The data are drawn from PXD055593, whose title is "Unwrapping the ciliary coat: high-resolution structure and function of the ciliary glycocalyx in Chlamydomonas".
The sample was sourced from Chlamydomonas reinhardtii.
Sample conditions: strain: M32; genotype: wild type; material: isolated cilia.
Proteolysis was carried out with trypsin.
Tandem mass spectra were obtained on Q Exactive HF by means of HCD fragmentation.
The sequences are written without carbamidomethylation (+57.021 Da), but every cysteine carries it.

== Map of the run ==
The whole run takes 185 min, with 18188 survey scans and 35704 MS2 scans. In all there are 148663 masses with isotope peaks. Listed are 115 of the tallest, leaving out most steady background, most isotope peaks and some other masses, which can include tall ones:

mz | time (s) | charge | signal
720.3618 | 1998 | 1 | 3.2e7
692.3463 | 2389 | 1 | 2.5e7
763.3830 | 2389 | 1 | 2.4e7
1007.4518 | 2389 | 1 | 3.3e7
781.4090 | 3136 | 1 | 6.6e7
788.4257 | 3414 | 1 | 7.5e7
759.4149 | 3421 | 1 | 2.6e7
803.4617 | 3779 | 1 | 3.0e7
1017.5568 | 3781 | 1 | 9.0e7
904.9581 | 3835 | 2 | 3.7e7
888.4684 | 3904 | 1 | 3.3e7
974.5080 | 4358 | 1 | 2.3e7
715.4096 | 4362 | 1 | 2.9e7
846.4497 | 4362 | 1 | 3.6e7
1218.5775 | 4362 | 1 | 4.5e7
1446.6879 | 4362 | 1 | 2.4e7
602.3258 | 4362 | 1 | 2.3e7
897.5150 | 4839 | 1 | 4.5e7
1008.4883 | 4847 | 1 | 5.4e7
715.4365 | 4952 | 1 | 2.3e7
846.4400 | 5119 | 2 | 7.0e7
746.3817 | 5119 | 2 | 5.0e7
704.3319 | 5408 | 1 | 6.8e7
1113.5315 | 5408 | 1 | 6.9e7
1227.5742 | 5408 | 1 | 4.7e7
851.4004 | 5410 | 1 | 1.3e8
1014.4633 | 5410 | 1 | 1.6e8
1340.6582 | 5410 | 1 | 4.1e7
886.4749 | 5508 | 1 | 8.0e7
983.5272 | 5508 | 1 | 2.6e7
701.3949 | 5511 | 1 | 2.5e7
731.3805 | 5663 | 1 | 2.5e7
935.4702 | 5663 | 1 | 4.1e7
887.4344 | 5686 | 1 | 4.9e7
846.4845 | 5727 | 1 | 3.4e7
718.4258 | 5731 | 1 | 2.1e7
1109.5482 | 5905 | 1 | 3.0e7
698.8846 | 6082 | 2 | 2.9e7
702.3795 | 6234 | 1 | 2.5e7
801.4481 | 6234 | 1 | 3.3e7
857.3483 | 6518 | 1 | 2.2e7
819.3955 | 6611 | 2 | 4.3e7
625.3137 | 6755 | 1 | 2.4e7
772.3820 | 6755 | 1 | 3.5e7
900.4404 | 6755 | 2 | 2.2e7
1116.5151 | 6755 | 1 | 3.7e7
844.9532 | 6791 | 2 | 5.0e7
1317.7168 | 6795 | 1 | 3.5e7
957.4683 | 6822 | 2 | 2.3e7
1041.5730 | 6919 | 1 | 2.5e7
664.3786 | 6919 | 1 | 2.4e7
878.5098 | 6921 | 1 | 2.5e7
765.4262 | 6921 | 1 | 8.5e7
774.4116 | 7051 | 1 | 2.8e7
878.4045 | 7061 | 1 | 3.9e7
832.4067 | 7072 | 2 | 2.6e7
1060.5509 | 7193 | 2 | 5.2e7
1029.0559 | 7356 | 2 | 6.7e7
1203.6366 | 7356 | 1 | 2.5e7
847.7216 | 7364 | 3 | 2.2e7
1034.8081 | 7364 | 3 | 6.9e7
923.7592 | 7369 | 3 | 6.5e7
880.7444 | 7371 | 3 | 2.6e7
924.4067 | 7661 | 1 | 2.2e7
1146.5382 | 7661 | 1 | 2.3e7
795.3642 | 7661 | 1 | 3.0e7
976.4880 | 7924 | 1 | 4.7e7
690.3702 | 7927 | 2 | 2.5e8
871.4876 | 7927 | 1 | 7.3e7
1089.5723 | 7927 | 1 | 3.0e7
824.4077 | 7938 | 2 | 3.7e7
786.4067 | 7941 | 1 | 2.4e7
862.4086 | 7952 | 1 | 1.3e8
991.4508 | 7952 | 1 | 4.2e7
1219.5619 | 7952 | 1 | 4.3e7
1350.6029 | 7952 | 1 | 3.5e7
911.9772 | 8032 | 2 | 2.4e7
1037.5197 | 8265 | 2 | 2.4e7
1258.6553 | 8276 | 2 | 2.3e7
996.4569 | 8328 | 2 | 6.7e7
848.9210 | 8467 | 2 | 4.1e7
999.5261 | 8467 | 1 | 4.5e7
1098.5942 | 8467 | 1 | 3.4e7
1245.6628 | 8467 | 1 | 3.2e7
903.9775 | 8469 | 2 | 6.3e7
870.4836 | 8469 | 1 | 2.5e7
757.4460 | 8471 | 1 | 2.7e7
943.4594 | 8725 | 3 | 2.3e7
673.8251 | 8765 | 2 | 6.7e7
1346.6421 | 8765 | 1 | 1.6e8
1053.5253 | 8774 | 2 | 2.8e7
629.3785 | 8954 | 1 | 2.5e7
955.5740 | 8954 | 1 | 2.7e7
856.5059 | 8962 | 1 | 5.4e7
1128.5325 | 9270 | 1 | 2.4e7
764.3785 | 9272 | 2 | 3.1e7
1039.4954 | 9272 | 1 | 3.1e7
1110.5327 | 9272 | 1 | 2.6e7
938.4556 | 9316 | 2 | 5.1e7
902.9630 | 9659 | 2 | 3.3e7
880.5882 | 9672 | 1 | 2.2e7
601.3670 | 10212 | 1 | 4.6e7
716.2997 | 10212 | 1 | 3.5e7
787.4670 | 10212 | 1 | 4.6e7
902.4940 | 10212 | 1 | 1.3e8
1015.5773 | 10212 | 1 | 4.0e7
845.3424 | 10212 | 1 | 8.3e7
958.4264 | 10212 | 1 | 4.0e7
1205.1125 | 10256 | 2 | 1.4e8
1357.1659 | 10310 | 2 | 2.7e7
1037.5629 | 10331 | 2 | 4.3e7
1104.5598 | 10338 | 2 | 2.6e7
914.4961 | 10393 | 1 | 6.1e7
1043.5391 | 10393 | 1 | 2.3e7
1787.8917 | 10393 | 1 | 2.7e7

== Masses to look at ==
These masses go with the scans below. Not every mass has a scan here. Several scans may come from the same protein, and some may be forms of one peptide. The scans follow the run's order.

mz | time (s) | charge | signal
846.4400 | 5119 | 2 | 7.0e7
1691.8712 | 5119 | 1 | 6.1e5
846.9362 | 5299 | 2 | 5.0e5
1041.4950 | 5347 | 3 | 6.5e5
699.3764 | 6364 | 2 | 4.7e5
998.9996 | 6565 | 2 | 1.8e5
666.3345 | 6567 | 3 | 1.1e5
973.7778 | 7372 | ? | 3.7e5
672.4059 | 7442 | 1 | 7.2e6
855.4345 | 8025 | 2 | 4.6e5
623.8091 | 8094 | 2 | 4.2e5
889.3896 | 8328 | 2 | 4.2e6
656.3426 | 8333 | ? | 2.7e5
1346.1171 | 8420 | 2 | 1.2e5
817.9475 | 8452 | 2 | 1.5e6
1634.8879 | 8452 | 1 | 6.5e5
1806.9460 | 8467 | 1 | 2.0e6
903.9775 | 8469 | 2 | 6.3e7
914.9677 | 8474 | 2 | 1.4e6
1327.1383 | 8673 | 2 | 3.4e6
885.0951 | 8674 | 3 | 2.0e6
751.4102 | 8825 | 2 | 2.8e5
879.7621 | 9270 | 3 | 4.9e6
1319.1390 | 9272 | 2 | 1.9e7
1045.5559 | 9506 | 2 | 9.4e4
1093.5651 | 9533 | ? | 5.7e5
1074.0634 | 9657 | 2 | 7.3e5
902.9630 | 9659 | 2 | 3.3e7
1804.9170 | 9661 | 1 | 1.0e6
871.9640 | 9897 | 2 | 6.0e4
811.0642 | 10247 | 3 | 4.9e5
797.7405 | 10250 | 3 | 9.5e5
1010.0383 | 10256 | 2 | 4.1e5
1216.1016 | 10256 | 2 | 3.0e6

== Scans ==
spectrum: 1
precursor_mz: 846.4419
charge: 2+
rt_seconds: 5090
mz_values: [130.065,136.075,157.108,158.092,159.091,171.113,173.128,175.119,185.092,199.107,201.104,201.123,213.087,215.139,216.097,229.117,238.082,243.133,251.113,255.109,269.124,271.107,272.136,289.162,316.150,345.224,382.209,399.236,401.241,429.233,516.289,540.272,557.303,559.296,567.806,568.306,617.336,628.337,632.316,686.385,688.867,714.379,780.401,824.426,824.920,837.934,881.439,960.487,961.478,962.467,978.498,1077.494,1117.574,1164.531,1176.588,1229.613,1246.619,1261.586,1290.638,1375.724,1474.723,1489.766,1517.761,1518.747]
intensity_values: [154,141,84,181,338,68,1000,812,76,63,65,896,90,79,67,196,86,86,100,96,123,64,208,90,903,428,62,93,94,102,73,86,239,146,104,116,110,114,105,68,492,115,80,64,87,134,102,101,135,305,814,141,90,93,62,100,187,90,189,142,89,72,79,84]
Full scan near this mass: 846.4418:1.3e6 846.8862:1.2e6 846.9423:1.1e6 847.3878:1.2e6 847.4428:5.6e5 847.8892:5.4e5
Rank 1: SLDIERPTYTNLNR (prob. 0.99)
Source protein: Tubulin alpha-1 chain (TUBA1, P09204) (or a close relative)
Fragment assignments: 175.119 -> y1, 289.162 -> y2, 516.289 -> y4, 617.336 -> y5, 780.401 -> y6, 881.439 -> y7, 978.498 -> y8, 567.806 -> y9++, 688.867 -> y11++, 201.123 -> b2, 316.150 -> b3, 429.233 -> b4, 714.379 -> b6, 1176.588 -> b10, 1290.638 -> b11, 1517.761 -> b13, 157.108 -> y1-H2O, 158.092 -> y1-NH3, 272.136 -> y2-NH3, 960.487 -> y8-H2O, 961.478 -> y8-NH3, 1117.574 -> y9-NH3, 559.296 -> y9-NH3++, 1246.619 -> y10-NH3, 1474.723 -> y12-NH3, 540.272 -> b5-H2O, 173.128 -> a2, 401.241 -> a4, 686.385 -> a6, 1489.766 -> a13, 837.934 -> p-NH3++, 171.113 -> int. PT-CO, 199.107 -> int. PT, 215.139 -> int. IE-CO, 216.097 -> int. TN, 229.117 -> int. LD, 243.133 -> int. IE, 399.236 -> int. IER, 136.075 -> imm. Y, 568.306 -> y9++ iso1

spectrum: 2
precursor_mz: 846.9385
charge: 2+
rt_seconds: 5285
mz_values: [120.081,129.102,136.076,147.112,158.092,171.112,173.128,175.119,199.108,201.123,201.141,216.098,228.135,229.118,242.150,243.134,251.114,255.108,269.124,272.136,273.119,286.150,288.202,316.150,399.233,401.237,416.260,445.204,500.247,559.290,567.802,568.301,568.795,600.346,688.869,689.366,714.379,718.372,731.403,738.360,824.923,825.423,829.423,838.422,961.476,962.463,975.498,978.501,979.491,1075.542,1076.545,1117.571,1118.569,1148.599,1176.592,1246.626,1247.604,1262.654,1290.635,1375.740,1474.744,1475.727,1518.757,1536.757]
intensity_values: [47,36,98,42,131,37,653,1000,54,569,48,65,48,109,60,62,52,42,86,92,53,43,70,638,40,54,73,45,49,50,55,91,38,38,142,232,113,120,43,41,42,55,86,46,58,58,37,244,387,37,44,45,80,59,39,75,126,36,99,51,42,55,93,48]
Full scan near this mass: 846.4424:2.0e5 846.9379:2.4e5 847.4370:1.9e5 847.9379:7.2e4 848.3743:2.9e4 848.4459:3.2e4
Compared with scan 1, this peptide measures about 0.99 Da heavier. The peaks in common include that scan's b2, b3, b6, b10, b11 and y1. Moved by the same mass, divided by the ion's charge: that scan's b13 to 1518.757, y8 to 979.491, y9++ to 568.301, y11++ to 689.366.
Rank 1: SLDIERPTYTNLN(+0.98)R (prob. 0.98)
Source protein: Tubulin alpha-1 chain (TUBA1, P09204) (or a close relative)
Fragment assignments: 175.119 -> y1, 979.491 -> y8, 568.301 -> y9++, 689.366 -> y11++, 201.123 -> b2, 316.150 -> b3, 714.379 -> b6, 1075.542 -> b9, 1176.592 -> b10, 1290.635 -> b11, 1518.757 -> b13, 158.092 -> y1-NH3, 272.136 -> y2-H2O, 273.119 -> y2-NH3, 500.247 -> y4-NH3, 961.476 -> y8-H2O, 962.463 -> y8-NH3, 1117.571 -> y9-H2O, 1118.569 -> y9-NH3, 559.290 -> y9-H2O++, 1246.626 -> y10-H2O, 1247.604 -> y10-NH3, 1474.744 -> y12-H2O, 1475.727 -> y12-NH3, 738.360 -> y12-NH3++, 173.128 -> a2, 1148.599 -> a10, 838.422 -> p-NH3++, 171.112 -> int. PT-CO, 199.108 -> int. PT, 216.098 -> int. TN, 228.135 -> int. NL, 229.118 -> int. LD, 243.134 -> int. IE, 286.150 -> int. ER, 399.233 -> int. IER, 136.076 -> imm. Y, 1076.545 -> b9 iso1

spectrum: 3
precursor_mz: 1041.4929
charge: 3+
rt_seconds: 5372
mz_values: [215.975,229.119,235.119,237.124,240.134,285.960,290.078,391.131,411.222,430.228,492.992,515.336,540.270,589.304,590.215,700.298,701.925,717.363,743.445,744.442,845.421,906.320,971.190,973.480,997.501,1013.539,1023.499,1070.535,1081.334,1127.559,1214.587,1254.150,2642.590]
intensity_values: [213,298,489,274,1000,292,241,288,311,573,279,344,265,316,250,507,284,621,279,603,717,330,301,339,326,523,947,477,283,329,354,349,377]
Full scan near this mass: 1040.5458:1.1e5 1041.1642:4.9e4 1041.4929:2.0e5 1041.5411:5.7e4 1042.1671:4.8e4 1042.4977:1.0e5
Rank 1: AAPAAAGGLPHSATYYGSTYSGPGAGAGAGAGAASR isolated at M+1 (prob. 0.60)
Source protein: Uncharacterized protein (CHLRE_15g640000v5, A0A2K3CWN0), if the peptide is right
Fragment assignments: 589.304 -> y7, 717.363 -> y9, 845.421 -> y11, 973.480 -> y13, 1070.535 -> y14, 1127.559 -> y15, 1214.587 -> y16, 240.134 -> b3

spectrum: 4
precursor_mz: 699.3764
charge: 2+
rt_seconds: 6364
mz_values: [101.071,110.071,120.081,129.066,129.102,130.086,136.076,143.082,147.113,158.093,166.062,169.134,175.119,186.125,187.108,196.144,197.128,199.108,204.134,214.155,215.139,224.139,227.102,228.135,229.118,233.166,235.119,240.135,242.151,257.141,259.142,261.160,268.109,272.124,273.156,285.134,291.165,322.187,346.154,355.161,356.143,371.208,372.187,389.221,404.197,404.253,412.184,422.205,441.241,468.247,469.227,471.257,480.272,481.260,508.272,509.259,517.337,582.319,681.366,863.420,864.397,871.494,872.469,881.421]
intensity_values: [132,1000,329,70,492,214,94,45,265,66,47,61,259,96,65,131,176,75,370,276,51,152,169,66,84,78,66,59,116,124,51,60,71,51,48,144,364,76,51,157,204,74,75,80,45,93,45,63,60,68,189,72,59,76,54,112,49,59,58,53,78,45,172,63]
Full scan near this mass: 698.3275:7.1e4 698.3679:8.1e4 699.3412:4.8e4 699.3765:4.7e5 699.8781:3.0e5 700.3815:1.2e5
Rank 1: QLFHPEQ(+0.98)LISGK (prob. 0.95)
Source protein: Tubulin alpha-1 chain (TUBA1, P09204) (or a close relative)
Fragment assignments: 147.113 -> y1, 204.134 -> y2, 291.165 -> y3, 404.253 -> y4, 517.337 -> y5, 872.469 -> y8, 242.151 -> b2, 389.221 -> b3, 881.421 -> b7, 129.102 -> y1-H2O, 130.086 -> y1-NH3, 186.125 -> y2-H2O, 187.108 -> y2-NH3, 273.156 -> y3-H2O, 224.139 -> b2-H2O, 371.208 -> b3-H2O, 372.187 -> b3-NH3, 508.272 -> b4-H2O, 509.259 -> b4-NH3, 863.420 -> b7-H2O, 864.397 -> b7-NH3, 101.071 -> a1, 214.155 -> a2, 199.108 -> int. PE-CO, 227.102 -> int. PE, 233.166 -> int. LF-CO, 235.119 -> int. HP, 257.141 -> int. FH-CO, 261.160 -> int. LF, 285.134 -> int. FH, 469.227 -> int. PEQ(+0.98)L, 582.319 -> int. PEQ(+0.98)LI, 110.071 -> imm. H, 120.081 -> imm. F

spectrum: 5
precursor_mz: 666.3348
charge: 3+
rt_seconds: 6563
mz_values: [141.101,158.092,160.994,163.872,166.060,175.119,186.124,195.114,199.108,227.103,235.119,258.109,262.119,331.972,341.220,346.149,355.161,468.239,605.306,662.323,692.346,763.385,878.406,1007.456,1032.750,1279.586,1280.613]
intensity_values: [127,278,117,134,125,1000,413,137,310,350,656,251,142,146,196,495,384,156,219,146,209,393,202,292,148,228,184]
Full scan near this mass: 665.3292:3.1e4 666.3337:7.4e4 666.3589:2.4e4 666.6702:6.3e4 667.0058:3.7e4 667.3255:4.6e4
Rank 1: HPEQLISGKEDAANNFAR (prob. 0.90)
Source protein: Tubulin alpha-1 chain (TUBA1, P09204) (or a close relative)
Fragment assignments: 175.119 -> y1, 692.346 -> y6, 763.385 -> y7, 878.406 -> y8, 1007.456 -> y9, 1279.586 -> y12, 235.119 -> b2, 605.306 -> b5, 158.092 -> y1-NH3, 346.149 -> b3-H2O, 186.124 -> int. GK, 199.108 -> int. PE-CO, 227.103 -> int. PE, 258.109 -> int. EQ, 262.119 -> int. NF, 355.161 -> int. PEQ

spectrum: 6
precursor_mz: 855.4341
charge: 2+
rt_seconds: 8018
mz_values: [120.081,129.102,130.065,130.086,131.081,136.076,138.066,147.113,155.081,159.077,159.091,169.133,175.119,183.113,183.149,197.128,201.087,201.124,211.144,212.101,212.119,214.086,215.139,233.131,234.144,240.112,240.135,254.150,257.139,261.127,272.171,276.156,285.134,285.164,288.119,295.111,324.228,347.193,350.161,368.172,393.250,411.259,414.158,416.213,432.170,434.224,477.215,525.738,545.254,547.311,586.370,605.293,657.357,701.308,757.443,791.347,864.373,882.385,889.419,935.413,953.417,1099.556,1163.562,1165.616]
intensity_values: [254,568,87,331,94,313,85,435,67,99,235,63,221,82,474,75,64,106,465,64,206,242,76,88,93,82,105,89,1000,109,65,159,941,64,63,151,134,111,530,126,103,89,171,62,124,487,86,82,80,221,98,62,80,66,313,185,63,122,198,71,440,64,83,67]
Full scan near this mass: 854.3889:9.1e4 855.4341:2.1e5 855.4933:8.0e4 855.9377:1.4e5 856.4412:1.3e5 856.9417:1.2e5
Rank 1: HFM(+15.99)LSSYAPIISAEK (prob. 0.99)
Source protein: Tubulin alpha-1 chain (TUBA1, P09204) (or a close relative)
Fragment assignments: 147.113 -> y1, 276.156 -> y2, 347.193 -> y3, 434.224 -> y4, 547.311 -> y5, 757.443 -> y7, 1165.616 -> y11, 285.134 -> b2, 432.170 -> b3, 545.254 -> b4, 882.385 -> b7, 953.417 -> b8, 477.215 -> b8++, 525.738 -> b9++, 1163.562 -> b10, 129.102 -> y1-H2O, 130.086 -> y1-NH3, 416.213 -> y4-H2O, 368.172 -> b3-CH4SO, 414.158 -> b3-H2O, 701.308 -> b6-H2O, 864.373 -> b7-H2O, 889.419 -> b8-CH4SO, 935.413 -> b8-H2O, 1099.556 -> b10-CH4SO, 257.139 -> a2, 131.081 -> int. SA-CO, 159.077 -> int. SA, 183.113 -> int. LS-H2O, 183.149 -> int. PI-CO, 201.087 -> int. AE, 201.124 -> int. LS, 211.144 -> int. PI, 233.131 -> int. M(+15.99)L-CO, 261.127 -> int. M(+15.99)L, 288.119 -> int. SAE, 295.111 -> int. FM(+15.99), 324.228 -> int. PII, 411.259 -> int. PIIS, 120.081 -> imm. F, 136.076 -> imm. Y

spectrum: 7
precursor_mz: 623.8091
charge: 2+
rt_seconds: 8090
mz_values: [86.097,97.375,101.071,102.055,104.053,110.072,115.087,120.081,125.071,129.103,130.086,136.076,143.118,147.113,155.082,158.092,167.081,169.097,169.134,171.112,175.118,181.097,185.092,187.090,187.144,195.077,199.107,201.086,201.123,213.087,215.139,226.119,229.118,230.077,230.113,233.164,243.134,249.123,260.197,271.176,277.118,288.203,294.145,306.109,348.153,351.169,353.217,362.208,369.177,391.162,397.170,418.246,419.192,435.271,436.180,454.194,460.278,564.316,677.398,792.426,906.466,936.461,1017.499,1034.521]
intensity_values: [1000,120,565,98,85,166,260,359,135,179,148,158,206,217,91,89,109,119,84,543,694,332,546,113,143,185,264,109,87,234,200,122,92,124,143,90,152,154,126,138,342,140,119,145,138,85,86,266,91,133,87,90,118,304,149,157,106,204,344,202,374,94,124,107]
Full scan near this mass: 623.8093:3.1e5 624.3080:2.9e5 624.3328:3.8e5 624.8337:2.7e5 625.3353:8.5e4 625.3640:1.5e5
Rank 1: DPQNDLEFLR (prob. 0.99)
Source protein: Dynein light chain roadblock (CHLRE_12g546400v5, A8IY95)
Fragment assignments: 175.118 -> y1, 288.203 -> y2, 435.271 -> y3, 564.316 -> y4, 677.398 -> y5, 792.426 -> y6, 906.466 -> y7, 1034.521 -> y8, 213.087 -> b2, 158.092 -> y1-NH3, 271.176 -> y2-NH3, 418.246 -> y3-NH3, 1017.499 -> y8-NH3, 195.077 -> b2-H2O, 185.092 -> a2, 201.123 -> int. DL-CO, 215.139 -> int. LE-CO, 226.119 -> int. PQ, 229.118 -> int. DL, 230.077 -> int. ND, 243.134 -> int. LE, 249.123 -> int. EF-CO, 277.118 -> int. EF, 86.097 -> imm. L/I, 101.071 -> imm. Q, 102.055 -> imm. E, 120.081 -> imm. F

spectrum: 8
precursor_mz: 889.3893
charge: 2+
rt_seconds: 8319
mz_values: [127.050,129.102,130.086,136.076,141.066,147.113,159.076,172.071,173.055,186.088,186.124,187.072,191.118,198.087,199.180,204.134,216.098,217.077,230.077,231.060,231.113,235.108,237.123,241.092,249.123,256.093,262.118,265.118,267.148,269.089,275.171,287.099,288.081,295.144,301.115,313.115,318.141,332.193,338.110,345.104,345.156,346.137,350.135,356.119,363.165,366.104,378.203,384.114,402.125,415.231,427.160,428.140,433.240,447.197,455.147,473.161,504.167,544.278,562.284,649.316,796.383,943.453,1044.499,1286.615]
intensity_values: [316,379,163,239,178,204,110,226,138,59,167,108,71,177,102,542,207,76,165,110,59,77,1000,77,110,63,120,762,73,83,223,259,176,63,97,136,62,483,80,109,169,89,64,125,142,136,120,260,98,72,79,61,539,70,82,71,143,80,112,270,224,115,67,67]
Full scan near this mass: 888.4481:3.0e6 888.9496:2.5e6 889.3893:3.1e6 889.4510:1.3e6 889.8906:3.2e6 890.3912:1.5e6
Rank 1: GGGDDAFNTFFSETGAGK (prob. 0.99)
Source protein: Tubulin alpha-1 chain (TUBA1, P09204) (or a close relative)
Fragment assignments: 147.113 -> y1, 204.134 -> y2, 275.171 -> y3, 332.193 -> y4, 433.240 -> y5, 562.284 -> y6, 649.316 -> y7, 796.383 -> y8, 943.453 -> y9, 1044.499 -> y10, 172.071 -> b3, 287.099 -> b4, 402.125 -> b5, 473.161 -> b6, 129.102 -> y1-H2O, 130.086 -> y1-NH3, 186.124 -> y2-H2O, 415.231 -> y5-H2O, 269.089 -> b4-H2O, 384.114 -> b5-H2O, 455.147 -> b6-H2O, 186.088 -> int. GAG, 230.077 -> int. GGD, 288.081 -> int. GDD, 345.104 -> int. GGDD, 345.156 -> int. FNT-H2O, 363.165 -> int. FNT

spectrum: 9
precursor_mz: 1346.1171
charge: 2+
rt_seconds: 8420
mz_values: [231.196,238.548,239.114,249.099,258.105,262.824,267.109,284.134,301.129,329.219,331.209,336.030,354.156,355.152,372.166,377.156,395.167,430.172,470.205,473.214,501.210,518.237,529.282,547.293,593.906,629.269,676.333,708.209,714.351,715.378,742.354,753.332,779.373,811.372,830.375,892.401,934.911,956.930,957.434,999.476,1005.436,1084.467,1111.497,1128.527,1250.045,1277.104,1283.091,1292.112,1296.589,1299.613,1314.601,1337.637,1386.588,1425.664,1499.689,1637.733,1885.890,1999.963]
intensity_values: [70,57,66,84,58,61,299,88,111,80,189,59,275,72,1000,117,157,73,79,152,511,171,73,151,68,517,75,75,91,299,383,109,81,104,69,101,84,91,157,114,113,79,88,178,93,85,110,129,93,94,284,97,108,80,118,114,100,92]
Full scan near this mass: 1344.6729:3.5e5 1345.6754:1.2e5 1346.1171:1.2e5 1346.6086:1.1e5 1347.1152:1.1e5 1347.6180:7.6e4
Rank 1: AYHEQLSVAEITNAAFEPASMM(+15.99)VK and a calcium ion in place of two protons (+37.947 Da), position not fixed by the fragments (prob. 0.20); AYHEQLSVAEITNAAFEPASM(+15.99)MVK + a calcium ion in place of two protons (+37.947 Da) (site open) (prob. 0.20)
The fragments leave the site open.
Source protein: Tubulin alpha-1 chain (TUBA1, P09204) (or a close relative), if the peptide is right
Fragment assignments (first sequence): 779.373 -> y7, 372.166 -> b3, 501.210 -> b4, 629.269 -> b5, 742.354 -> b6, 999.476 -> b9, 1128.527 -> b10, 956.930 -> b17++, 1005.436 -> b18++, 1084.467 -> b20++, 329.219 -> y3-CH4SO, 547.293 -> y5-CH4SO, 715.378 -> y7-CH4SO, 1499.689 -> y14-CH4SO, 354.156 -> b3-H2O, 811.372 -> b7-H2O, 1111.497 -> b10-NH3, 473.214 -> a4, 714.351 -> a6, 239.114 -> int. HE-CO, 249.099 -> int. HE-H2O, 258.105 -> int. EQ, 267.109 -> int. HE, 301.129 -> int. YH, 377.156 -> int. HEQ-H2O, 395.167 -> int. HEQ, 430.172 -> int. YHE, 957.434 -> b17++ iso1

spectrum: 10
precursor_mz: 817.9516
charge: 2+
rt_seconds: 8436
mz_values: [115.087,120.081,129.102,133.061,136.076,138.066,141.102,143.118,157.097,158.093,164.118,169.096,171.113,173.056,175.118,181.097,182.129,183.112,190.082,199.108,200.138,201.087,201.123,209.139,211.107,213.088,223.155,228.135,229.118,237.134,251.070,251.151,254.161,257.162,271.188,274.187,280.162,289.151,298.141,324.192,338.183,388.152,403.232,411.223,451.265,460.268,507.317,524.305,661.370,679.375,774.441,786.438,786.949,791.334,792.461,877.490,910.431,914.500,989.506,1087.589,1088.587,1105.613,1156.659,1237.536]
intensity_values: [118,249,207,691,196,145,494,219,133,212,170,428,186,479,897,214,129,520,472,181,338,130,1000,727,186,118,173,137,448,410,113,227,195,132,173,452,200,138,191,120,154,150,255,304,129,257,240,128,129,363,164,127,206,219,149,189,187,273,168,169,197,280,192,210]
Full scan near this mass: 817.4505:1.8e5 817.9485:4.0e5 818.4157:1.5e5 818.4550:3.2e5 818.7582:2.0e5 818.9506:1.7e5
Rank 1: EVISIHIGQAGIQVGN (prob. 0.90)
Source protein: Tubulin alpha-1 chain (TUBA1, P09204) (or a close relative)
Fragment assignments: 133.061 -> y1, 190.082 -> y2, 289.151 -> y3, 229.118 -> b2, 679.375 -> b6, 792.461 -> b7, 173.056 -> y2-NH3, 211.107 -> b2-H2O, 324.192 -> b3-H2O, 411.223 -> b4-H2O, 524.305 -> b5-H2O, 661.370 -> b6-H2O, 1087.589 -> b11-H2O, 201.123 -> a2, 338.183 -> int. SIH, 451.265 -> int. ISIH, 1088.587 -> b11-H2O iso1

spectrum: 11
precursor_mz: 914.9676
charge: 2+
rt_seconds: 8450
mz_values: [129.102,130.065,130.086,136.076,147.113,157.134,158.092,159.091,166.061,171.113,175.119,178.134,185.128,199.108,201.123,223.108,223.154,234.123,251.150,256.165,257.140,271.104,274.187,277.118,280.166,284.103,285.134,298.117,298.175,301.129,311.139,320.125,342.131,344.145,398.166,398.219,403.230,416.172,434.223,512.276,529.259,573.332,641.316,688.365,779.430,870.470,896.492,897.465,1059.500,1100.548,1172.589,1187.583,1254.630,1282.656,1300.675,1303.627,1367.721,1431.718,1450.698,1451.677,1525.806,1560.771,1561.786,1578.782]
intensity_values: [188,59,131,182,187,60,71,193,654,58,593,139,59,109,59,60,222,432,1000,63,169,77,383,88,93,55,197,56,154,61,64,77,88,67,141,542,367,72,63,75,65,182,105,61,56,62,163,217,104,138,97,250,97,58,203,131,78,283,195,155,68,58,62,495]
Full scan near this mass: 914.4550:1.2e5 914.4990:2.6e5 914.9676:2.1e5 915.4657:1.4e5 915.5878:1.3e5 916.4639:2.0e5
Rank 1: IHFMLSSYAPIISAEK with a sodium ion in place of a proton (+21.982 Da) (unlocalised) (prob. 0.40)
Source protein: Tubulin alpha-1 chain (TUBA1, P09204) (or a close relative), if the peptide is right
Fragment assignments: 147.113 -> y1, 779.430 -> y7, 1100.548 -> y10, 1187.583 -> y11, 1300.675 -> y12, 1431.718 -> y13, 1578.782 -> y14, 251.150 -> b2, 398.219 -> b3, 529.259 -> b4, 129.102 -> y1-H2O, 130.086 -> y1-NH3, 1282.656 -> y12-H2O, 1560.771 -> y14-H2O, 223.154 -> a2, 416.172 -> int. HFM, 136.076 -> imm. Y, 1561.786 -> y14-H2O iso1

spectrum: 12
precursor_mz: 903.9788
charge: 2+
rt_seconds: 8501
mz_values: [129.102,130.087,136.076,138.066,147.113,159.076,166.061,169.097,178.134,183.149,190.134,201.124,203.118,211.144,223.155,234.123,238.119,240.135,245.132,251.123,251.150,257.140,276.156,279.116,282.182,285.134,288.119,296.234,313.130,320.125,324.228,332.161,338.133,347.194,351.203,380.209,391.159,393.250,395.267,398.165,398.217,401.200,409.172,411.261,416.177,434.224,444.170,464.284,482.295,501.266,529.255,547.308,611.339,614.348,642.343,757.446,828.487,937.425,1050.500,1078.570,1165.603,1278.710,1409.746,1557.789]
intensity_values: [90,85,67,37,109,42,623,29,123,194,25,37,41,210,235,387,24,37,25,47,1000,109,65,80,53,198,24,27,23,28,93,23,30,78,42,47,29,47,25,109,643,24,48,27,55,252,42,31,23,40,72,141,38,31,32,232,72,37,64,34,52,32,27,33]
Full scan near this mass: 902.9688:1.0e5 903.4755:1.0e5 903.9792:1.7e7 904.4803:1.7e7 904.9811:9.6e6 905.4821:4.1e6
Compared with scan 6, this peptide measures about 97.09 Da heavier. Shared peaks include that scan's y1, y2, y3, y4, y5, y7 and y11. Moved by the same mass: that scan's b3 to 529.255 (b4 here), b4 to 642.343 (b5 here), b8 to 1050.500 (b9 here).
Rank 1: IHFMLSSYAPIISAEK (prob. 0.99)
Source protein: Tubulin alpha-1 chain (TUBA1, P09204) (or a close relative)
Fragment assignments: 147.113 -> y1, 276.156 -> y2, 347.194 -> y3, 434.224 -> y4, 547.308 -> y5, 757.446 -> y7, 828.487 -> y8, 1078.570 -> y10, 1165.603 -> y11, 1278.710 -> y12, 1409.746 -> y13, 251.150 -> b2, 398.217 -> b3, 529.255 -> b4, 642.343 -> b5, 1050.500 -> b9, 129.102 -> y1-H2O, 130.087 -> y1-NH3, 380.209 -> b3-H2O, 223.155 -> a2, 501.266 -> a4, 614.348 -> a5, 159.076 -> int. SA, 169.097 -> int. AP, 183.149 -> int. PI-CO, 201.124 -> int. LS, 211.144 -> int. PI, 245.132 -> int. ML, 251.123 -> int. FM-CO, 257.140 -> int. HF-CO, 279.116 -> int. FM, 282.182 -> int. API, 285.134 -> int. HF, 288.119 -> int. SAE, 320.125 -> int. SSY-H2O, 324.228 -> int. PII, 332.161 -> int. MLS, 338.133 -> int. SSY, 395.267 -> int. APII, 401.200 -> int. ISAE, 409.172 -> int. SSYA, 411.261 -> int. PIIS, 416.177 -> int. HFM, 482.295 -> int. PIISA, 611.339 -> int. PIISAE, 136.076 -> imm. Y

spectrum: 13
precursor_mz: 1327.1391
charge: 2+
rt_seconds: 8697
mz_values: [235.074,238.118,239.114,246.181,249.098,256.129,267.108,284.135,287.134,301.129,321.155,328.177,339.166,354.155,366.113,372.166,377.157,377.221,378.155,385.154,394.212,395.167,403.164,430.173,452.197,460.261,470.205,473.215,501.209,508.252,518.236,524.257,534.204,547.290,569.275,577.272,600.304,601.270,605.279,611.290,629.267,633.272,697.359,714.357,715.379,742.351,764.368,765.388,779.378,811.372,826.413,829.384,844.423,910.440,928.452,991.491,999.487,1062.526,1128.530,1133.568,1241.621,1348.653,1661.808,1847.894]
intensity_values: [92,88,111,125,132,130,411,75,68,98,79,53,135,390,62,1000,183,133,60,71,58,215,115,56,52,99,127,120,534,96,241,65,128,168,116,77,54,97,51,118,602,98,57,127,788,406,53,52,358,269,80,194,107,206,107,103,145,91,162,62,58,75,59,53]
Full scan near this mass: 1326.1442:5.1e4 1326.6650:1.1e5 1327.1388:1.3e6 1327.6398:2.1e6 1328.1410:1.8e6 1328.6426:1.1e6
Rank 1: AYHEQLSVAEITNAAFEPASM(+15.99)MVK (prob. 0.95)
Source protein: Tubulin alpha-1 chain (TUBA1, P09204) (or a close relative)
Fragment assignments: 246.181 -> y2, 377.221 -> y3, 524.257 -> y4, 611.290 -> y5, 779.378 -> y7, 372.166 -> b3, 501.209 -> b4, 629.267 -> b5, 742.351 -> b6, 829.384 -> b7, 928.452 -> b8, 999.487 -> b9, 1128.530 -> b10, 1241.621 -> b11, 764.368 -> b14++, 460.261 -> y4-CH4SO, 547.290 -> y5-CH4SO, 715.379 -> y7-CH4SO, 844.423 -> y8-CH4SO, 991.491 -> y9-CH4SO, 1062.526 -> y10-CH4SO, 1133.568 -> y11-CH4SO, 1348.653 -> y13-CH4SO, 1661.808 -> y16-CH4SO, 354.155 -> b3-H2O, 811.372 -> b7-H2O, 910.440 -> b8-H2O, 473.215 -> a4, 601.270 -> a5, 714.357 -> a6, 235.074 -> int. SM(+15.99), 238.118 -> int. PAS-H2O, 239.114 -> int. HE-CO, 249.098 -> int. HE-H2O, 256.129 -> int. PAS, 267.108 -> int. HE, 287.134 -> int. TNA, 301.129 -> int. YH, 366.113 -> int. SM(+15.99)M, 377.157 -> int. HEQ-H2O, 395.167 -> int. HEQ, 403.164 -> int. PASM(+15.99), 430.173 -> int. YHE, 508.252 -> int. HEQL, 534.204 -> int. PASM(+15.99)M, 633.272 -> int. PASM(+15.99)MV

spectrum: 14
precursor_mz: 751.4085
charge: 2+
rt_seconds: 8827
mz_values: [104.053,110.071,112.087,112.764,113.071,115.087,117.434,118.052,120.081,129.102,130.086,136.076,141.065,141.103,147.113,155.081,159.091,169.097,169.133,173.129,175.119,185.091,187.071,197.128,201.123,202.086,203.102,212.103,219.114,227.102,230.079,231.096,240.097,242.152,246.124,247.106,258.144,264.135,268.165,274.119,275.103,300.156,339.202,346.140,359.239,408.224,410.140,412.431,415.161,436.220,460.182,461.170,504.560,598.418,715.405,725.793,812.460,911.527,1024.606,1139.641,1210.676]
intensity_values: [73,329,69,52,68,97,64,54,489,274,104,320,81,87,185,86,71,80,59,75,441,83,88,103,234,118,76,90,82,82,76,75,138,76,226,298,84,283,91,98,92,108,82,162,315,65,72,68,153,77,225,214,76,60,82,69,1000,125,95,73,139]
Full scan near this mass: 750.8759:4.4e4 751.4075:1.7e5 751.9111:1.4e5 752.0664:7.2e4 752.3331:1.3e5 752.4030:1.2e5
Rank 1: QYADLVPGLADLAR (prob. 0.99)
Source protein: Dynein light chain roadblock (CHLRE_12g546400v5, A8IY95)
Fragment assignments: 175.119 -> y1, 359.239 -> y3, 715.405 -> y7, 812.460 -> y8, 911.527 -> y9, 1024.606 -> y10, 1139.641 -> y11, 1210.676 -> y12, 274.119 -> b2-H2O, 275.103 -> b2-NH3, 346.140 -> b3-NH3, 460.182 -> b4-H2O, 461.170 -> b4-NH3, 264.135 -> a2, 155.081 -> int. PG, 169.133 -> int. VP-CO, 187.071 -> int. AD, 197.128 -> int. VP, 242.152 -> int. GLA, 268.165 -> int. PGL, 300.156 -> int. ADL, 339.202 -> int. PGLA, 112.087 -> imm. R-NH3, 136.076 -> imm. Y

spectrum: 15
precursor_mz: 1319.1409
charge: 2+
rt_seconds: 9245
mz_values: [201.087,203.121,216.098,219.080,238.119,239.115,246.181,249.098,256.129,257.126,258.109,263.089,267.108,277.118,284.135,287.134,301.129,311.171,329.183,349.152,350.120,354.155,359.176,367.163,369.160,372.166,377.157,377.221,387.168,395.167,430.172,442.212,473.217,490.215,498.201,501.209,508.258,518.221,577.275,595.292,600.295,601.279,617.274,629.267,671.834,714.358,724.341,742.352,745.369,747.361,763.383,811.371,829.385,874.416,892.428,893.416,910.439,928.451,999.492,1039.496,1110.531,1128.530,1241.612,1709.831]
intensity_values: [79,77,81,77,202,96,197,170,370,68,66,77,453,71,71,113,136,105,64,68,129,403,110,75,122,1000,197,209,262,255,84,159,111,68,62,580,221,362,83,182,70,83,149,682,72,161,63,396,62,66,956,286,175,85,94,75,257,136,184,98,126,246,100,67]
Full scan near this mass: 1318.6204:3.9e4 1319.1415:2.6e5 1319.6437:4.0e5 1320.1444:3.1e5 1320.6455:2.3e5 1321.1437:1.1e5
Relative to scan 13, the neutral mass is about 16.00 Da lighter. Shared peaks include scan 13's b6, b7, b8, b9, b10, b11, y2 and y3. Moved by the same mass: that scan's y4 to 508.258, y5 to 595.292, y7 to 763.383.
Rank 1: AYHEQLSVAEITNAAFEPASMMVK (prob. 0.99)
Source protein: Tubulin alpha-1 chain (TUBA1, P09204) (or a close relative)
Fragment assignments: 246.181 -> y2, 377.221 -> y3, 508.258 -> y4, 595.292 -> y5, 763.383 -> y7, 892.428 -> y8, 1039.496 -> y9, 1110.531 -> y10, 1709.831 -> y16, 372.166 -> b3, 501.209 -> b4, 629.267 -> b5, 742.352 -> b6, 829.385 -> b7, 928.451 -> b8, 999.492 -> b9, 1128.530 -> b10, 1241.612 -> b11, 671.834 -> b12++, 745.369 -> y7-H2O, 874.416 -> y8-H2O, 354.155 -> b3-H2O, 724.341 -> b6-H2O, 811.371 -> b7-H2O, 910.439 -> b8-H2O, 473.217 -> a4, 714.358 -> a6, 201.087 -> int. AE, 216.098 -> int. TN, 219.080 -> int. SM, 238.119 -> int. PAS-H2O, 239.115 -> int. HE-CO, 249.098 -> int. HE-H2O, 256.129 -> int. PAS, 257.126 -> int. NAA, 258.109 -> int. EQ, 263.089 -> int. MM, 267.108 -> int. HE, 277.118 -> int. FE, 287.134 -> int. TNA, 301.129 -> int. YH, 311.171 -> int. QLS-H2O, 329.183 -> int. QLS, 350.120 -> int. SMM, 377.157 -> int. HEQ-H2O, 387.168 -> int. PASM, 395.167 -> int. HEQ, 430.172 -> int. YHE, 617.274 -> int. PASMMV

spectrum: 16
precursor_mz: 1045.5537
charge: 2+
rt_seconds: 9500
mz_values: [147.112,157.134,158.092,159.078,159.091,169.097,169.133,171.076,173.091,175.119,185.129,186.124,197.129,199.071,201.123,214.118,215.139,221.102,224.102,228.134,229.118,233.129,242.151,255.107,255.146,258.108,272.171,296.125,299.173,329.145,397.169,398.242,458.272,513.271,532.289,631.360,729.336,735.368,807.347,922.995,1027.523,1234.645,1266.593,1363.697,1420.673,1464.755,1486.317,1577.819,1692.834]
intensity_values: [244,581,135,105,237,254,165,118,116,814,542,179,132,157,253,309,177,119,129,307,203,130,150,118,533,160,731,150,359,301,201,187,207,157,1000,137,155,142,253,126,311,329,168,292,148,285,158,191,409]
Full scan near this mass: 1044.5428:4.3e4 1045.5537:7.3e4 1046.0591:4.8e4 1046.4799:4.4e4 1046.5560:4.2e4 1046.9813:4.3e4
Rank 1: ALNVDITEFQTNLVPYPR (prob. 0.99)
Source protein: Tubulin alpha-1 chain (TUBA1, P09204) (or a close relative)
Fragment assignments: 175.119 -> y1, 272.171 -> y2, 532.289 -> y4, 631.360 -> y5, 1234.645 -> y10, 1363.697 -> y11, 1464.755 -> y12, 1577.819 -> y13, 1692.834 -> y14, 185.129 -> b2, 299.173 -> b3, 398.242 -> b4, 513.271 -> b5, 158.092 -> y1-NH3, 255.146 -> y2-NH3, 157.134 -> a2, 169.133 -> int. VP-CO, 186.124 -> int. NV-CO, 197.129 -> int. VP, 201.123 -> int. DI-CO, 214.118 -> int. NV, 215.139 -> int. IT, 228.134 -> int. LN, 229.118 -> int. DI, 329.145 -> int. NVD

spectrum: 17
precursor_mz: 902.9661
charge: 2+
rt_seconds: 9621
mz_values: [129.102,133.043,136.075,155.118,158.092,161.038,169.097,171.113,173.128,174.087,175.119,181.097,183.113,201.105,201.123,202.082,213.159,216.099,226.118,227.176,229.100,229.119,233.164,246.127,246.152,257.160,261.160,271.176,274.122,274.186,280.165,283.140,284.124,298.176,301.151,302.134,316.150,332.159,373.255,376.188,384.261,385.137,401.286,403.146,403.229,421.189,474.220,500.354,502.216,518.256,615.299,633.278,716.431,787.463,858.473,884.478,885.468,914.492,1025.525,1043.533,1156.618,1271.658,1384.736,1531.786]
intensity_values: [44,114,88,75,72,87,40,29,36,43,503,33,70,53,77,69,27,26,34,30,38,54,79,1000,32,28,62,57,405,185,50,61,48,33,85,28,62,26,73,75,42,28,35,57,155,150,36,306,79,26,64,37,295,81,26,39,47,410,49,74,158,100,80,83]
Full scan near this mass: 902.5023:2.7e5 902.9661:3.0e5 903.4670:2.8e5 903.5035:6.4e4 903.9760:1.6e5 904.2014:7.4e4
Rank 1: CIFLDLEPTVVDEVR (prob. 0.99)
Source protein: Tubulin alpha-1 chain (TUBA1, P09204) (or a close relative)
Fragment assignments: 175.119 -> y1, 274.186 -> y2, 403.229 -> y3, 518.256 -> y4, 914.492 -> y8, 1043.533 -> y9, 1156.618 -> y10, 1384.736 -> y12, 1531.786 -> y13, 274.122 -> b2, 421.189 -> b3, 158.092 -> y1-NH3, 257.160 -> y2-NH3, 1025.525 -> y9-H2O, 133.043 -> a1, 246.127 -> a2, 173.128 -> int. TV-CO, 183.113 -> int. TV-H2O, 201.123 -> int. TV, 229.119 -> int. LD, 233.164 -> int. IF-CO, 261.160 -> int. IF, 280.165 -> int. PTV-H2O, 298.176 -> int. PTV, 376.188 -> int. FLD

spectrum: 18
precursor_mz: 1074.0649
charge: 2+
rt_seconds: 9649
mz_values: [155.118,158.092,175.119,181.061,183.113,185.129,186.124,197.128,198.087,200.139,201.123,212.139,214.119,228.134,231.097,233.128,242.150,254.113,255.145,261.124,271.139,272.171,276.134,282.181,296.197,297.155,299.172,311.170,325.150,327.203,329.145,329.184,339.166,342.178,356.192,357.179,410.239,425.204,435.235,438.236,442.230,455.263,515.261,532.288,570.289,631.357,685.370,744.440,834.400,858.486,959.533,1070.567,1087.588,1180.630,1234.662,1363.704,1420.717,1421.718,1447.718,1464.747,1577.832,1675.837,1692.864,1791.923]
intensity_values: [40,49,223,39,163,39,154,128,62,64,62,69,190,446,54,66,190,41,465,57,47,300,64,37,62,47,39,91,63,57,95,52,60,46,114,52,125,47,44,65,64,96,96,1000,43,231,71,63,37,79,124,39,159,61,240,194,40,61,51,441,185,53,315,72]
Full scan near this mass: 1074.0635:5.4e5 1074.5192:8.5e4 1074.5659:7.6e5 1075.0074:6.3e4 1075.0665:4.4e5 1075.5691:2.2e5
Against scan 16, the neutral mass is about 57.02 Da heavier. Recurring here: scan 16's y2, y4, y5, y10, y11, y12, y13 and y14. Moved by the same mass: scan 16's b2 to 242.150 (b3 here), b3 to 356.192 (b4 here), b4 to 455.263 (b5 here), b5 to 570.289 (b6 here).
Rank 1: GALNVDITEFQTNLVPYPR (prob. 0.99)
Source protein: Tubulin alpha-1 chain (TUBA1, P09204) (or a close relative)
Fragment assignments: 175.119 -> y1, 272.171 -> y2, 435.235 -> y3, 532.288 -> y4, 631.357 -> y5, 744.440 -> y6, 858.486 -> y7, 959.533 -> y8, 1087.588 -> y9, 1234.662 -> y10, 1363.704 -> y11, 1464.747 -> y12, 1577.832 -> y13, 1692.864 -> y14, 1791.923 -> y15, 242.150 -> b3, 356.192 -> b4, 455.263 -> b5, 570.289 -> b6, 158.092 -> y1-NH3, 255.145 -> y2-NH3, 515.261 -> y4-NH3, 1070.567 -> y9-NH3, 1447.718 -> y12-NH3, 1675.837 -> y14-NH3, 339.166 -> b4-NH3, 438.236 -> b5-NH3, 185.129 -> int. AL, 186.124 -> int. NV-CO, 197.128 -> int. VP, 200.139 -> int. LN-CO, 214.119 -> int. NV, 228.134 -> int. LN, 231.097 -> int. TE, 233.128 -> int. PY-CO, 261.124 -> int. PY, 276.134 -> int. FQ, 299.172 -> int. ALN, 311.170 -> int. TNL-H2O, 327.203 -> int. LNV, 329.145 -> int. NVD, 329.184 -> int. TNL, 442.230 -> int. LNVD

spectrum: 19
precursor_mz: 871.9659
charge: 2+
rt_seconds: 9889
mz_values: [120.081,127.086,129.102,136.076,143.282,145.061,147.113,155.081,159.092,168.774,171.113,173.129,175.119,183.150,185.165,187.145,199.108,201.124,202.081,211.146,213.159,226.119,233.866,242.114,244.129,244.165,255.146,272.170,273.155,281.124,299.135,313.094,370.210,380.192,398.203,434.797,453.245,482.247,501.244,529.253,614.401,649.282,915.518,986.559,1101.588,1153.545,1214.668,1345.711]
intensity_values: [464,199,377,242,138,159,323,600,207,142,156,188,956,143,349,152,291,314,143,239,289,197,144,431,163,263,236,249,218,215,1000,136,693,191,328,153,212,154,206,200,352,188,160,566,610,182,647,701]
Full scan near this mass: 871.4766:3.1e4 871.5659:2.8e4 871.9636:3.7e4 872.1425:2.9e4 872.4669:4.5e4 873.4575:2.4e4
Rank 1: PGSGVMLDAATEAAIIAR (prob. 0.99)
Source protein: Uncharacterized protein (CHLRE_15g640000v5, A0A2K3CWN0)
Fragment assignments: 175.119 -> y1, 614.401 -> y6, 915.518 -> y9, 986.559 -> y10, 1101.588 -> y11, 1214.668 -> y12, 1345.711 -> y13, 155.081 -> b2, 242.114 -> b3, 299.135 -> b4, 398.203 -> b5, 281.124 -> b4-H2O, 380.192 -> b5-H2O, 127.086 -> a2, 370.210 -> a5, 145.061 -> int. GS, 202.081 -> int. GSG, 226.119 -> int. SGV-H2O, 244.129 -> int. SGV

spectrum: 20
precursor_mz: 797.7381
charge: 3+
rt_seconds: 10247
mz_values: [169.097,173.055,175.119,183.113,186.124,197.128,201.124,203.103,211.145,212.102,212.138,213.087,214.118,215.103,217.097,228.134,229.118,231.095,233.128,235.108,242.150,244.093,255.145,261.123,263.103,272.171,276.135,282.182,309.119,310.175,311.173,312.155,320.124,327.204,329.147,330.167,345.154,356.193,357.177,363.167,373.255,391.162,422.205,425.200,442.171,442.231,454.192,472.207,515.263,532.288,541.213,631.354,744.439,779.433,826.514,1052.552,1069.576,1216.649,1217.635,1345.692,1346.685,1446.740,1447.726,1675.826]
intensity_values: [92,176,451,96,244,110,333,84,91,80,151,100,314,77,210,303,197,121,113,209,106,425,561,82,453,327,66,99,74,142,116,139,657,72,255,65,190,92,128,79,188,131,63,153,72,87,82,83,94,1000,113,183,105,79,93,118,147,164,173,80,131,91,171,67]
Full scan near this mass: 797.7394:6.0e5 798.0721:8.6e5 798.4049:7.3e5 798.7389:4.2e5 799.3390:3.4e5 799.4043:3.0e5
Relative to scan 18, this peptide measures about 244.08 Da heavier. Recurring here: scan 18's y1, y2, y4, y5 and y6.
Rank 1: FDGALNVDITEFQT(-18.01)NLVPYPR (prob. 0.85)
Source protein: Tubulin alpha-1 chain (TUBA1, P09204) (or a close relative)
Fragment assignments: 175.119 -> y1, 272.171 -> y2, 532.288 -> y4, 631.354 -> y5, 744.439 -> y6, 1069.576 -> y9, 1216.649 -> y10, 1345.692 -> y11, 1446.740 -> y12, 263.103 -> b2, 320.124 -> b3, 391.162 -> b4, 255.145 -> y2-NH3, 515.263 -> y4-NH3, 1052.552 -> y9-NH3, 235.108 -> a2, 363.167 -> a4, 173.055 -> int. DG, 186.124 -> int. NV-CO, 197.128 -> int. VP, 201.124 -> int. DI-CO, 203.103 -> int. TE-CO, 212.102 -> int. QT(-18.01), 213.087 -> int. TE-H2O, 214.118 -> int. NV, 215.103 -> int. VD, 228.134 -> int. LN, 229.118 -> int. DI, 231.095 -> int. TE, 233.128 -> int. PY-CO, 242.150 -> int. GAL, 244.093 -> int. DGA, 261.123 -> int. PY, 276.135 -> int. FQ, 311.173 -> int. T(-18.01)NL, 312.155 -> int. DIT-H2O, 327.204 -> int. LNV, 329.147 -> int. NVD, 330.167 -> int. DIT, 356.193 -> int. GALN, 357.177 -> int. DGAL, 442.231 -> int. LNVD, 1346.685 -> y11 iso1

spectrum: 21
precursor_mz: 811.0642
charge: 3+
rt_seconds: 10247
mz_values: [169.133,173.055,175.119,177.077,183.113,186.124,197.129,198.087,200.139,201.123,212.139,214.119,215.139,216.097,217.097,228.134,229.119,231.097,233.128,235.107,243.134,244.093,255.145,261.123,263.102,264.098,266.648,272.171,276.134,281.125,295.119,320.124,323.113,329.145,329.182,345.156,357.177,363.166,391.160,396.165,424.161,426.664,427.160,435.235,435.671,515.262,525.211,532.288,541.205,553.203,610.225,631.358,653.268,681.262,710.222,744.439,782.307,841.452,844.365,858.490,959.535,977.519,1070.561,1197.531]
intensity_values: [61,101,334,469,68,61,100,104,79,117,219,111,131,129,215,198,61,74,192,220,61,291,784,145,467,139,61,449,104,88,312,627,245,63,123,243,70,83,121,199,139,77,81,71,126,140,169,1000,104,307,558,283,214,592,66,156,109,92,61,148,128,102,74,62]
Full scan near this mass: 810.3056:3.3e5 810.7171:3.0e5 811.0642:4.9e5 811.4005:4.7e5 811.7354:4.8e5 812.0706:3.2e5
Compared with scan 20, the neutral mass is about 39.98 Da heavier. Recurring here: scan 20's b2, b3, b4, y1, y2, y4, y5 and y6.
Rank 1: FDGALNVDITEFQTNLVPYPR with a sodium ion in place of a proton (+21.982 Da) (unlocalised) (prob. 0.90)
Source protein: Tubulin alpha-1 chain (TUBA1, P09204) (or a close relative)
Fragment assignments: 175.119 -> y1, 272.171 -> y2, 435.235 -> y3, 532.288 -> y4, 266.648 -> y4++, 631.358 -> y5, 744.439 -> y6, 858.490 -> y7, 959.535 -> y8, 263.102 -> b2, 320.124 -> b3, 391.160 -> b4, 1197.531 -> b11, 255.145 -> y2-NH3, 515.262 -> y4-NH3, 841.452 -> y7-NH3, 1070.561 -> y9-NH3, 235.107 -> a2, 363.166 -> a4, 169.133 -> int. VP-CO, 173.055 -> int. DG, 186.124 -> int. NV-CO, 197.129 -> int. VP, 198.087 -> int. TN-H2O, 200.139 -> int. LN-CO, 201.123 -> int. DI-CO, 214.119 -> int. NV, 215.139 -> int. IT, 216.097 -> int. TN, 228.134 -> int. LN, 229.119 -> int. DI, 233.128 -> int. PY-CO, 244.093 -> int. DGA, 261.123 -> int. PY, 276.134 -> int. FQ, 329.145 -> int. NVD, 329.182 -> int. TNL, 357.177 -> int. DGAL, 427.160 -> int. E(+21.98)FQ

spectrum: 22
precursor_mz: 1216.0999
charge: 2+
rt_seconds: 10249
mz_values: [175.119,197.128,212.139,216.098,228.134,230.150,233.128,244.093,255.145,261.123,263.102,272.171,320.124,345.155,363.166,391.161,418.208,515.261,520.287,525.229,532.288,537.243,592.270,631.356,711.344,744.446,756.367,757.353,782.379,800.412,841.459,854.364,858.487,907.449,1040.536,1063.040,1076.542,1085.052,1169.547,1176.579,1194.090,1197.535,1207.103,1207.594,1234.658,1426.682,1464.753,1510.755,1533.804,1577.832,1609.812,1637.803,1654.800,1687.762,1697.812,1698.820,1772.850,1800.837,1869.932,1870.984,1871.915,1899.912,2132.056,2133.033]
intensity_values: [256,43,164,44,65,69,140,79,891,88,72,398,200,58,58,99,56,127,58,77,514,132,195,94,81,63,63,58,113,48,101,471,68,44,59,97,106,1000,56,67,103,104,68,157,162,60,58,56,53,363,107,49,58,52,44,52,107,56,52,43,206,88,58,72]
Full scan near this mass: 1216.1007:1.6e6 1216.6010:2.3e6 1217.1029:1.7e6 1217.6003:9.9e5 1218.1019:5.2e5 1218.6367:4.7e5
Rank 1: unknown

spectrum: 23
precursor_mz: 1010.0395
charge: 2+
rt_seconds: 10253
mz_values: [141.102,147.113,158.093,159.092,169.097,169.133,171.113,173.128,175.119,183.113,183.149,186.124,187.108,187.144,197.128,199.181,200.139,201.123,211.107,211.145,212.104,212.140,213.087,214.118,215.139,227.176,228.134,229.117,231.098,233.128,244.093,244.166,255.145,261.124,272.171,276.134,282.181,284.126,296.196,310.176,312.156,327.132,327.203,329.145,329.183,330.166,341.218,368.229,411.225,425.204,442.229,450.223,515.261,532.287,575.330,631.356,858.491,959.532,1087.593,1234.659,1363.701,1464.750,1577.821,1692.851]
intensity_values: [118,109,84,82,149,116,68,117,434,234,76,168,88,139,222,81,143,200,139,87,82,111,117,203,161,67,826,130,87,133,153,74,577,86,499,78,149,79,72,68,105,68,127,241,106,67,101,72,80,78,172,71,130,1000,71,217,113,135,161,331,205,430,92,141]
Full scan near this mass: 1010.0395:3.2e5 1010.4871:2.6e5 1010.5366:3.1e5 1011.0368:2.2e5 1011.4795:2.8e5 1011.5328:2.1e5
Against scan 16, this peptide measures about 71.03 Da lighter. Shared peaks include that scan's y2, y4, y5, y10, y11, y12, y13 and y14.
Rank 1: LNVDITEFQTNLVPYPR (prob. 0.99)
Source protein: Tubulin alpha-1 chain (TUBA1, P09204) (or a close relative)
Fragment assignments: 175.119 -> y1, 272.171 -> y2, 532.287 -> y4, 631.356 -> y5, 858.491 -> y7, 959.532 -> y8, 1087.593 -> y9, 1234.659 -> y10, 1363.701 -> y11, 1464.750 -> y12, 1577.821 -> y13, 1692.851 -> y14, 228.134 -> b2, 327.203 -> b3, 442.229 -> b4, 158.093 -> y1-NH3, 255.145 -> y2-NH3, 515.261 -> y4-NH3, 211.107 -> b2-NH3, 310.176 -> b3-NH3, 425.204 -> b4-NH3, 200.139 -> a2, 169.133 -> int. VP-CO, 186.124 -> int. NV-CO, 187.144 -> int. IT-CO, 197.128 -> int. VP, 201.123 -> int. DI-CO, 213.087 -> int. TE-H2O, 214.118 -> int. NV, 215.139 -> int. IT, 229.117 -> int. DI, 231.098 -> int. TE, 233.128 -> int. PY-CO, 261.124 -> int. PY, 276.134 -> int. FQ, 312.156 -> int. DIT-H2O, 329.145 -> int. NVD, 329.183 -> int. TNL, 330.166 -> int. DIT

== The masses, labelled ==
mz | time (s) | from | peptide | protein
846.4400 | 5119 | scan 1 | SLDIERPTYTNLNR | TUBA1 (or a close relative)
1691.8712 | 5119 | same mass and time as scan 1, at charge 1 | SLDIERPTYTNLNR | TUBA1 (or a close relative)
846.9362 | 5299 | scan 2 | SLDIERPTYTNLN(+0.98)R | TUBA1 (or a close relative)
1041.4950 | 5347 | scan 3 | AAPAAAGGLPHSATYYGSTYSGPGAGAGAGAGAASR isolated at M+1 (uncertain) | Uncharacterized protein (A0A2K3CWN0), if the peptide is right
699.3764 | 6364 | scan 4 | QLFHPEQ(+0.98)LISGK | TUBA1 (or a close relative)
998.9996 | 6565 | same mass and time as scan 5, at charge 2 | HPEQLISGKEDAANNFAR | TUBA1 (or a close relative)
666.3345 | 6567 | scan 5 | HPEQLISGKEDAANNFAR | TUBA1 (or a close relative)
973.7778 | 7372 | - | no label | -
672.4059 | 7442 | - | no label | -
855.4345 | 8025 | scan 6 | HFM(+15.99)LSSYAPIISAEK | TUBA1 (or a close relative)
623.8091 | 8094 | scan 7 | DPQNDLEFLR | Dynein light chain roadblock (A8IY95)
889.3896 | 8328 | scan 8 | GGGDDAFNTFFSETGAGK | TUBA1 (or a close relative)
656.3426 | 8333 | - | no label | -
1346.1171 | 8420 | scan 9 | AYHEQLSVAEITNAAFEPASMM(+15.99)VK plus a calcium ion in place of two protons (+37.947 Da), site not determined (only a guess) | TUBA1 (or a close relative), if the peptide is right
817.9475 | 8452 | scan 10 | EVISIHIGQAGIQVGN | TUBA1 (or a close relative)
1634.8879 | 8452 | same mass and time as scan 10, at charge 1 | EVISIHIGQAGIQVGN | TUBA1 (or a close relative)
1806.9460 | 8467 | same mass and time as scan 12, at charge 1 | IHFMLSSYAPIISAEK | TUBA1 (or a close relative)
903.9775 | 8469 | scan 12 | IHFMLSSYAPIISAEK | TUBA1 (or a close relative)
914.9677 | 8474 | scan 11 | IHFMLSSYAPIISAEK with a sodium ion in place of a proton (+21.982 Da); the site is not settled (only a guess) | TUBA1 (or a close relative), if the peptide is right
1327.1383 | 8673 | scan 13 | AYHEQLSVAEITNAAFEPASM(+15.99)MVK | TUBA1 (or a close relative)
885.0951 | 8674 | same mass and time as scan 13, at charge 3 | AYHEQLSVAEITNAAFEPASM(+15.99)MVK | TUBA1 (or a close relative)
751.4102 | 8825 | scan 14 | QYADLVPGLADLAR | Dynein light chain roadblock (A8IY95)
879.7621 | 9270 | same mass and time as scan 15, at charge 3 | AYHEQLSVAEITNAAFEPASMMVK | TUBA1 (or a close relative)
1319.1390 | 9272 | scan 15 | AYHEQLSVAEITNAAFEPASMMVK | TUBA1 (or a close relative)
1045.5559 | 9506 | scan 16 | ALNVDITEFQTNLVPYPR | TUBA1 (or a close relative)
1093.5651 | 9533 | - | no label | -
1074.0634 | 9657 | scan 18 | GALNVDITEFQTNLVPYPR | TUBA1 (or a close relative)
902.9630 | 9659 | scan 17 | CIFLDLEPTVVDEVR | TUBA1 (or a close relative)
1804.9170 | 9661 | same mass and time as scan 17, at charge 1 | CIFLDLEPTVVDEVR | TUBA1 (or a close relative)
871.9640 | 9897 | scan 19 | PGSGVMLDAATEAAIIAR | Uncharacterized protein (A0A2K3CWN0)
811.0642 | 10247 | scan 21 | FDGALNVDITEFQTNLVPYPR with a sodium ion in place of a proton (+21.982 Da) (unlocalised) | TUBA1 (or a close relative)
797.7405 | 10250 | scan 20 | FDGALNVDITEFQT(-18.01)NLVPYPR | TUBA1 (or a close relative)
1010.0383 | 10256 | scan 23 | LNVDITEFQTNLVPYPR | TUBA1 (or a close relative)
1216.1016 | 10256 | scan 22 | no label | -

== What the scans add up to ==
- Scans 1, 2, 4, 5, 6, 8, 10, 12, 13, 15, 16, 17, 18, 20, 21 and 23: 13 peptides of Tubulin alpha-1 chain (TUBA1, P09204). These scans cover residues 3-18, 43-60, 65-79, 85-105, 216-229 and 244-304 of its 451 residues. Each could also come from a close relative. Scans 9 and 11 may belong here too.
- Scans 7 and 14: 2 peptides of Dynein light chain roadblock (CHLRE_12g546400v5, A8IY95). These scans cover residues 42-55 and 62-71 of its 100 residues.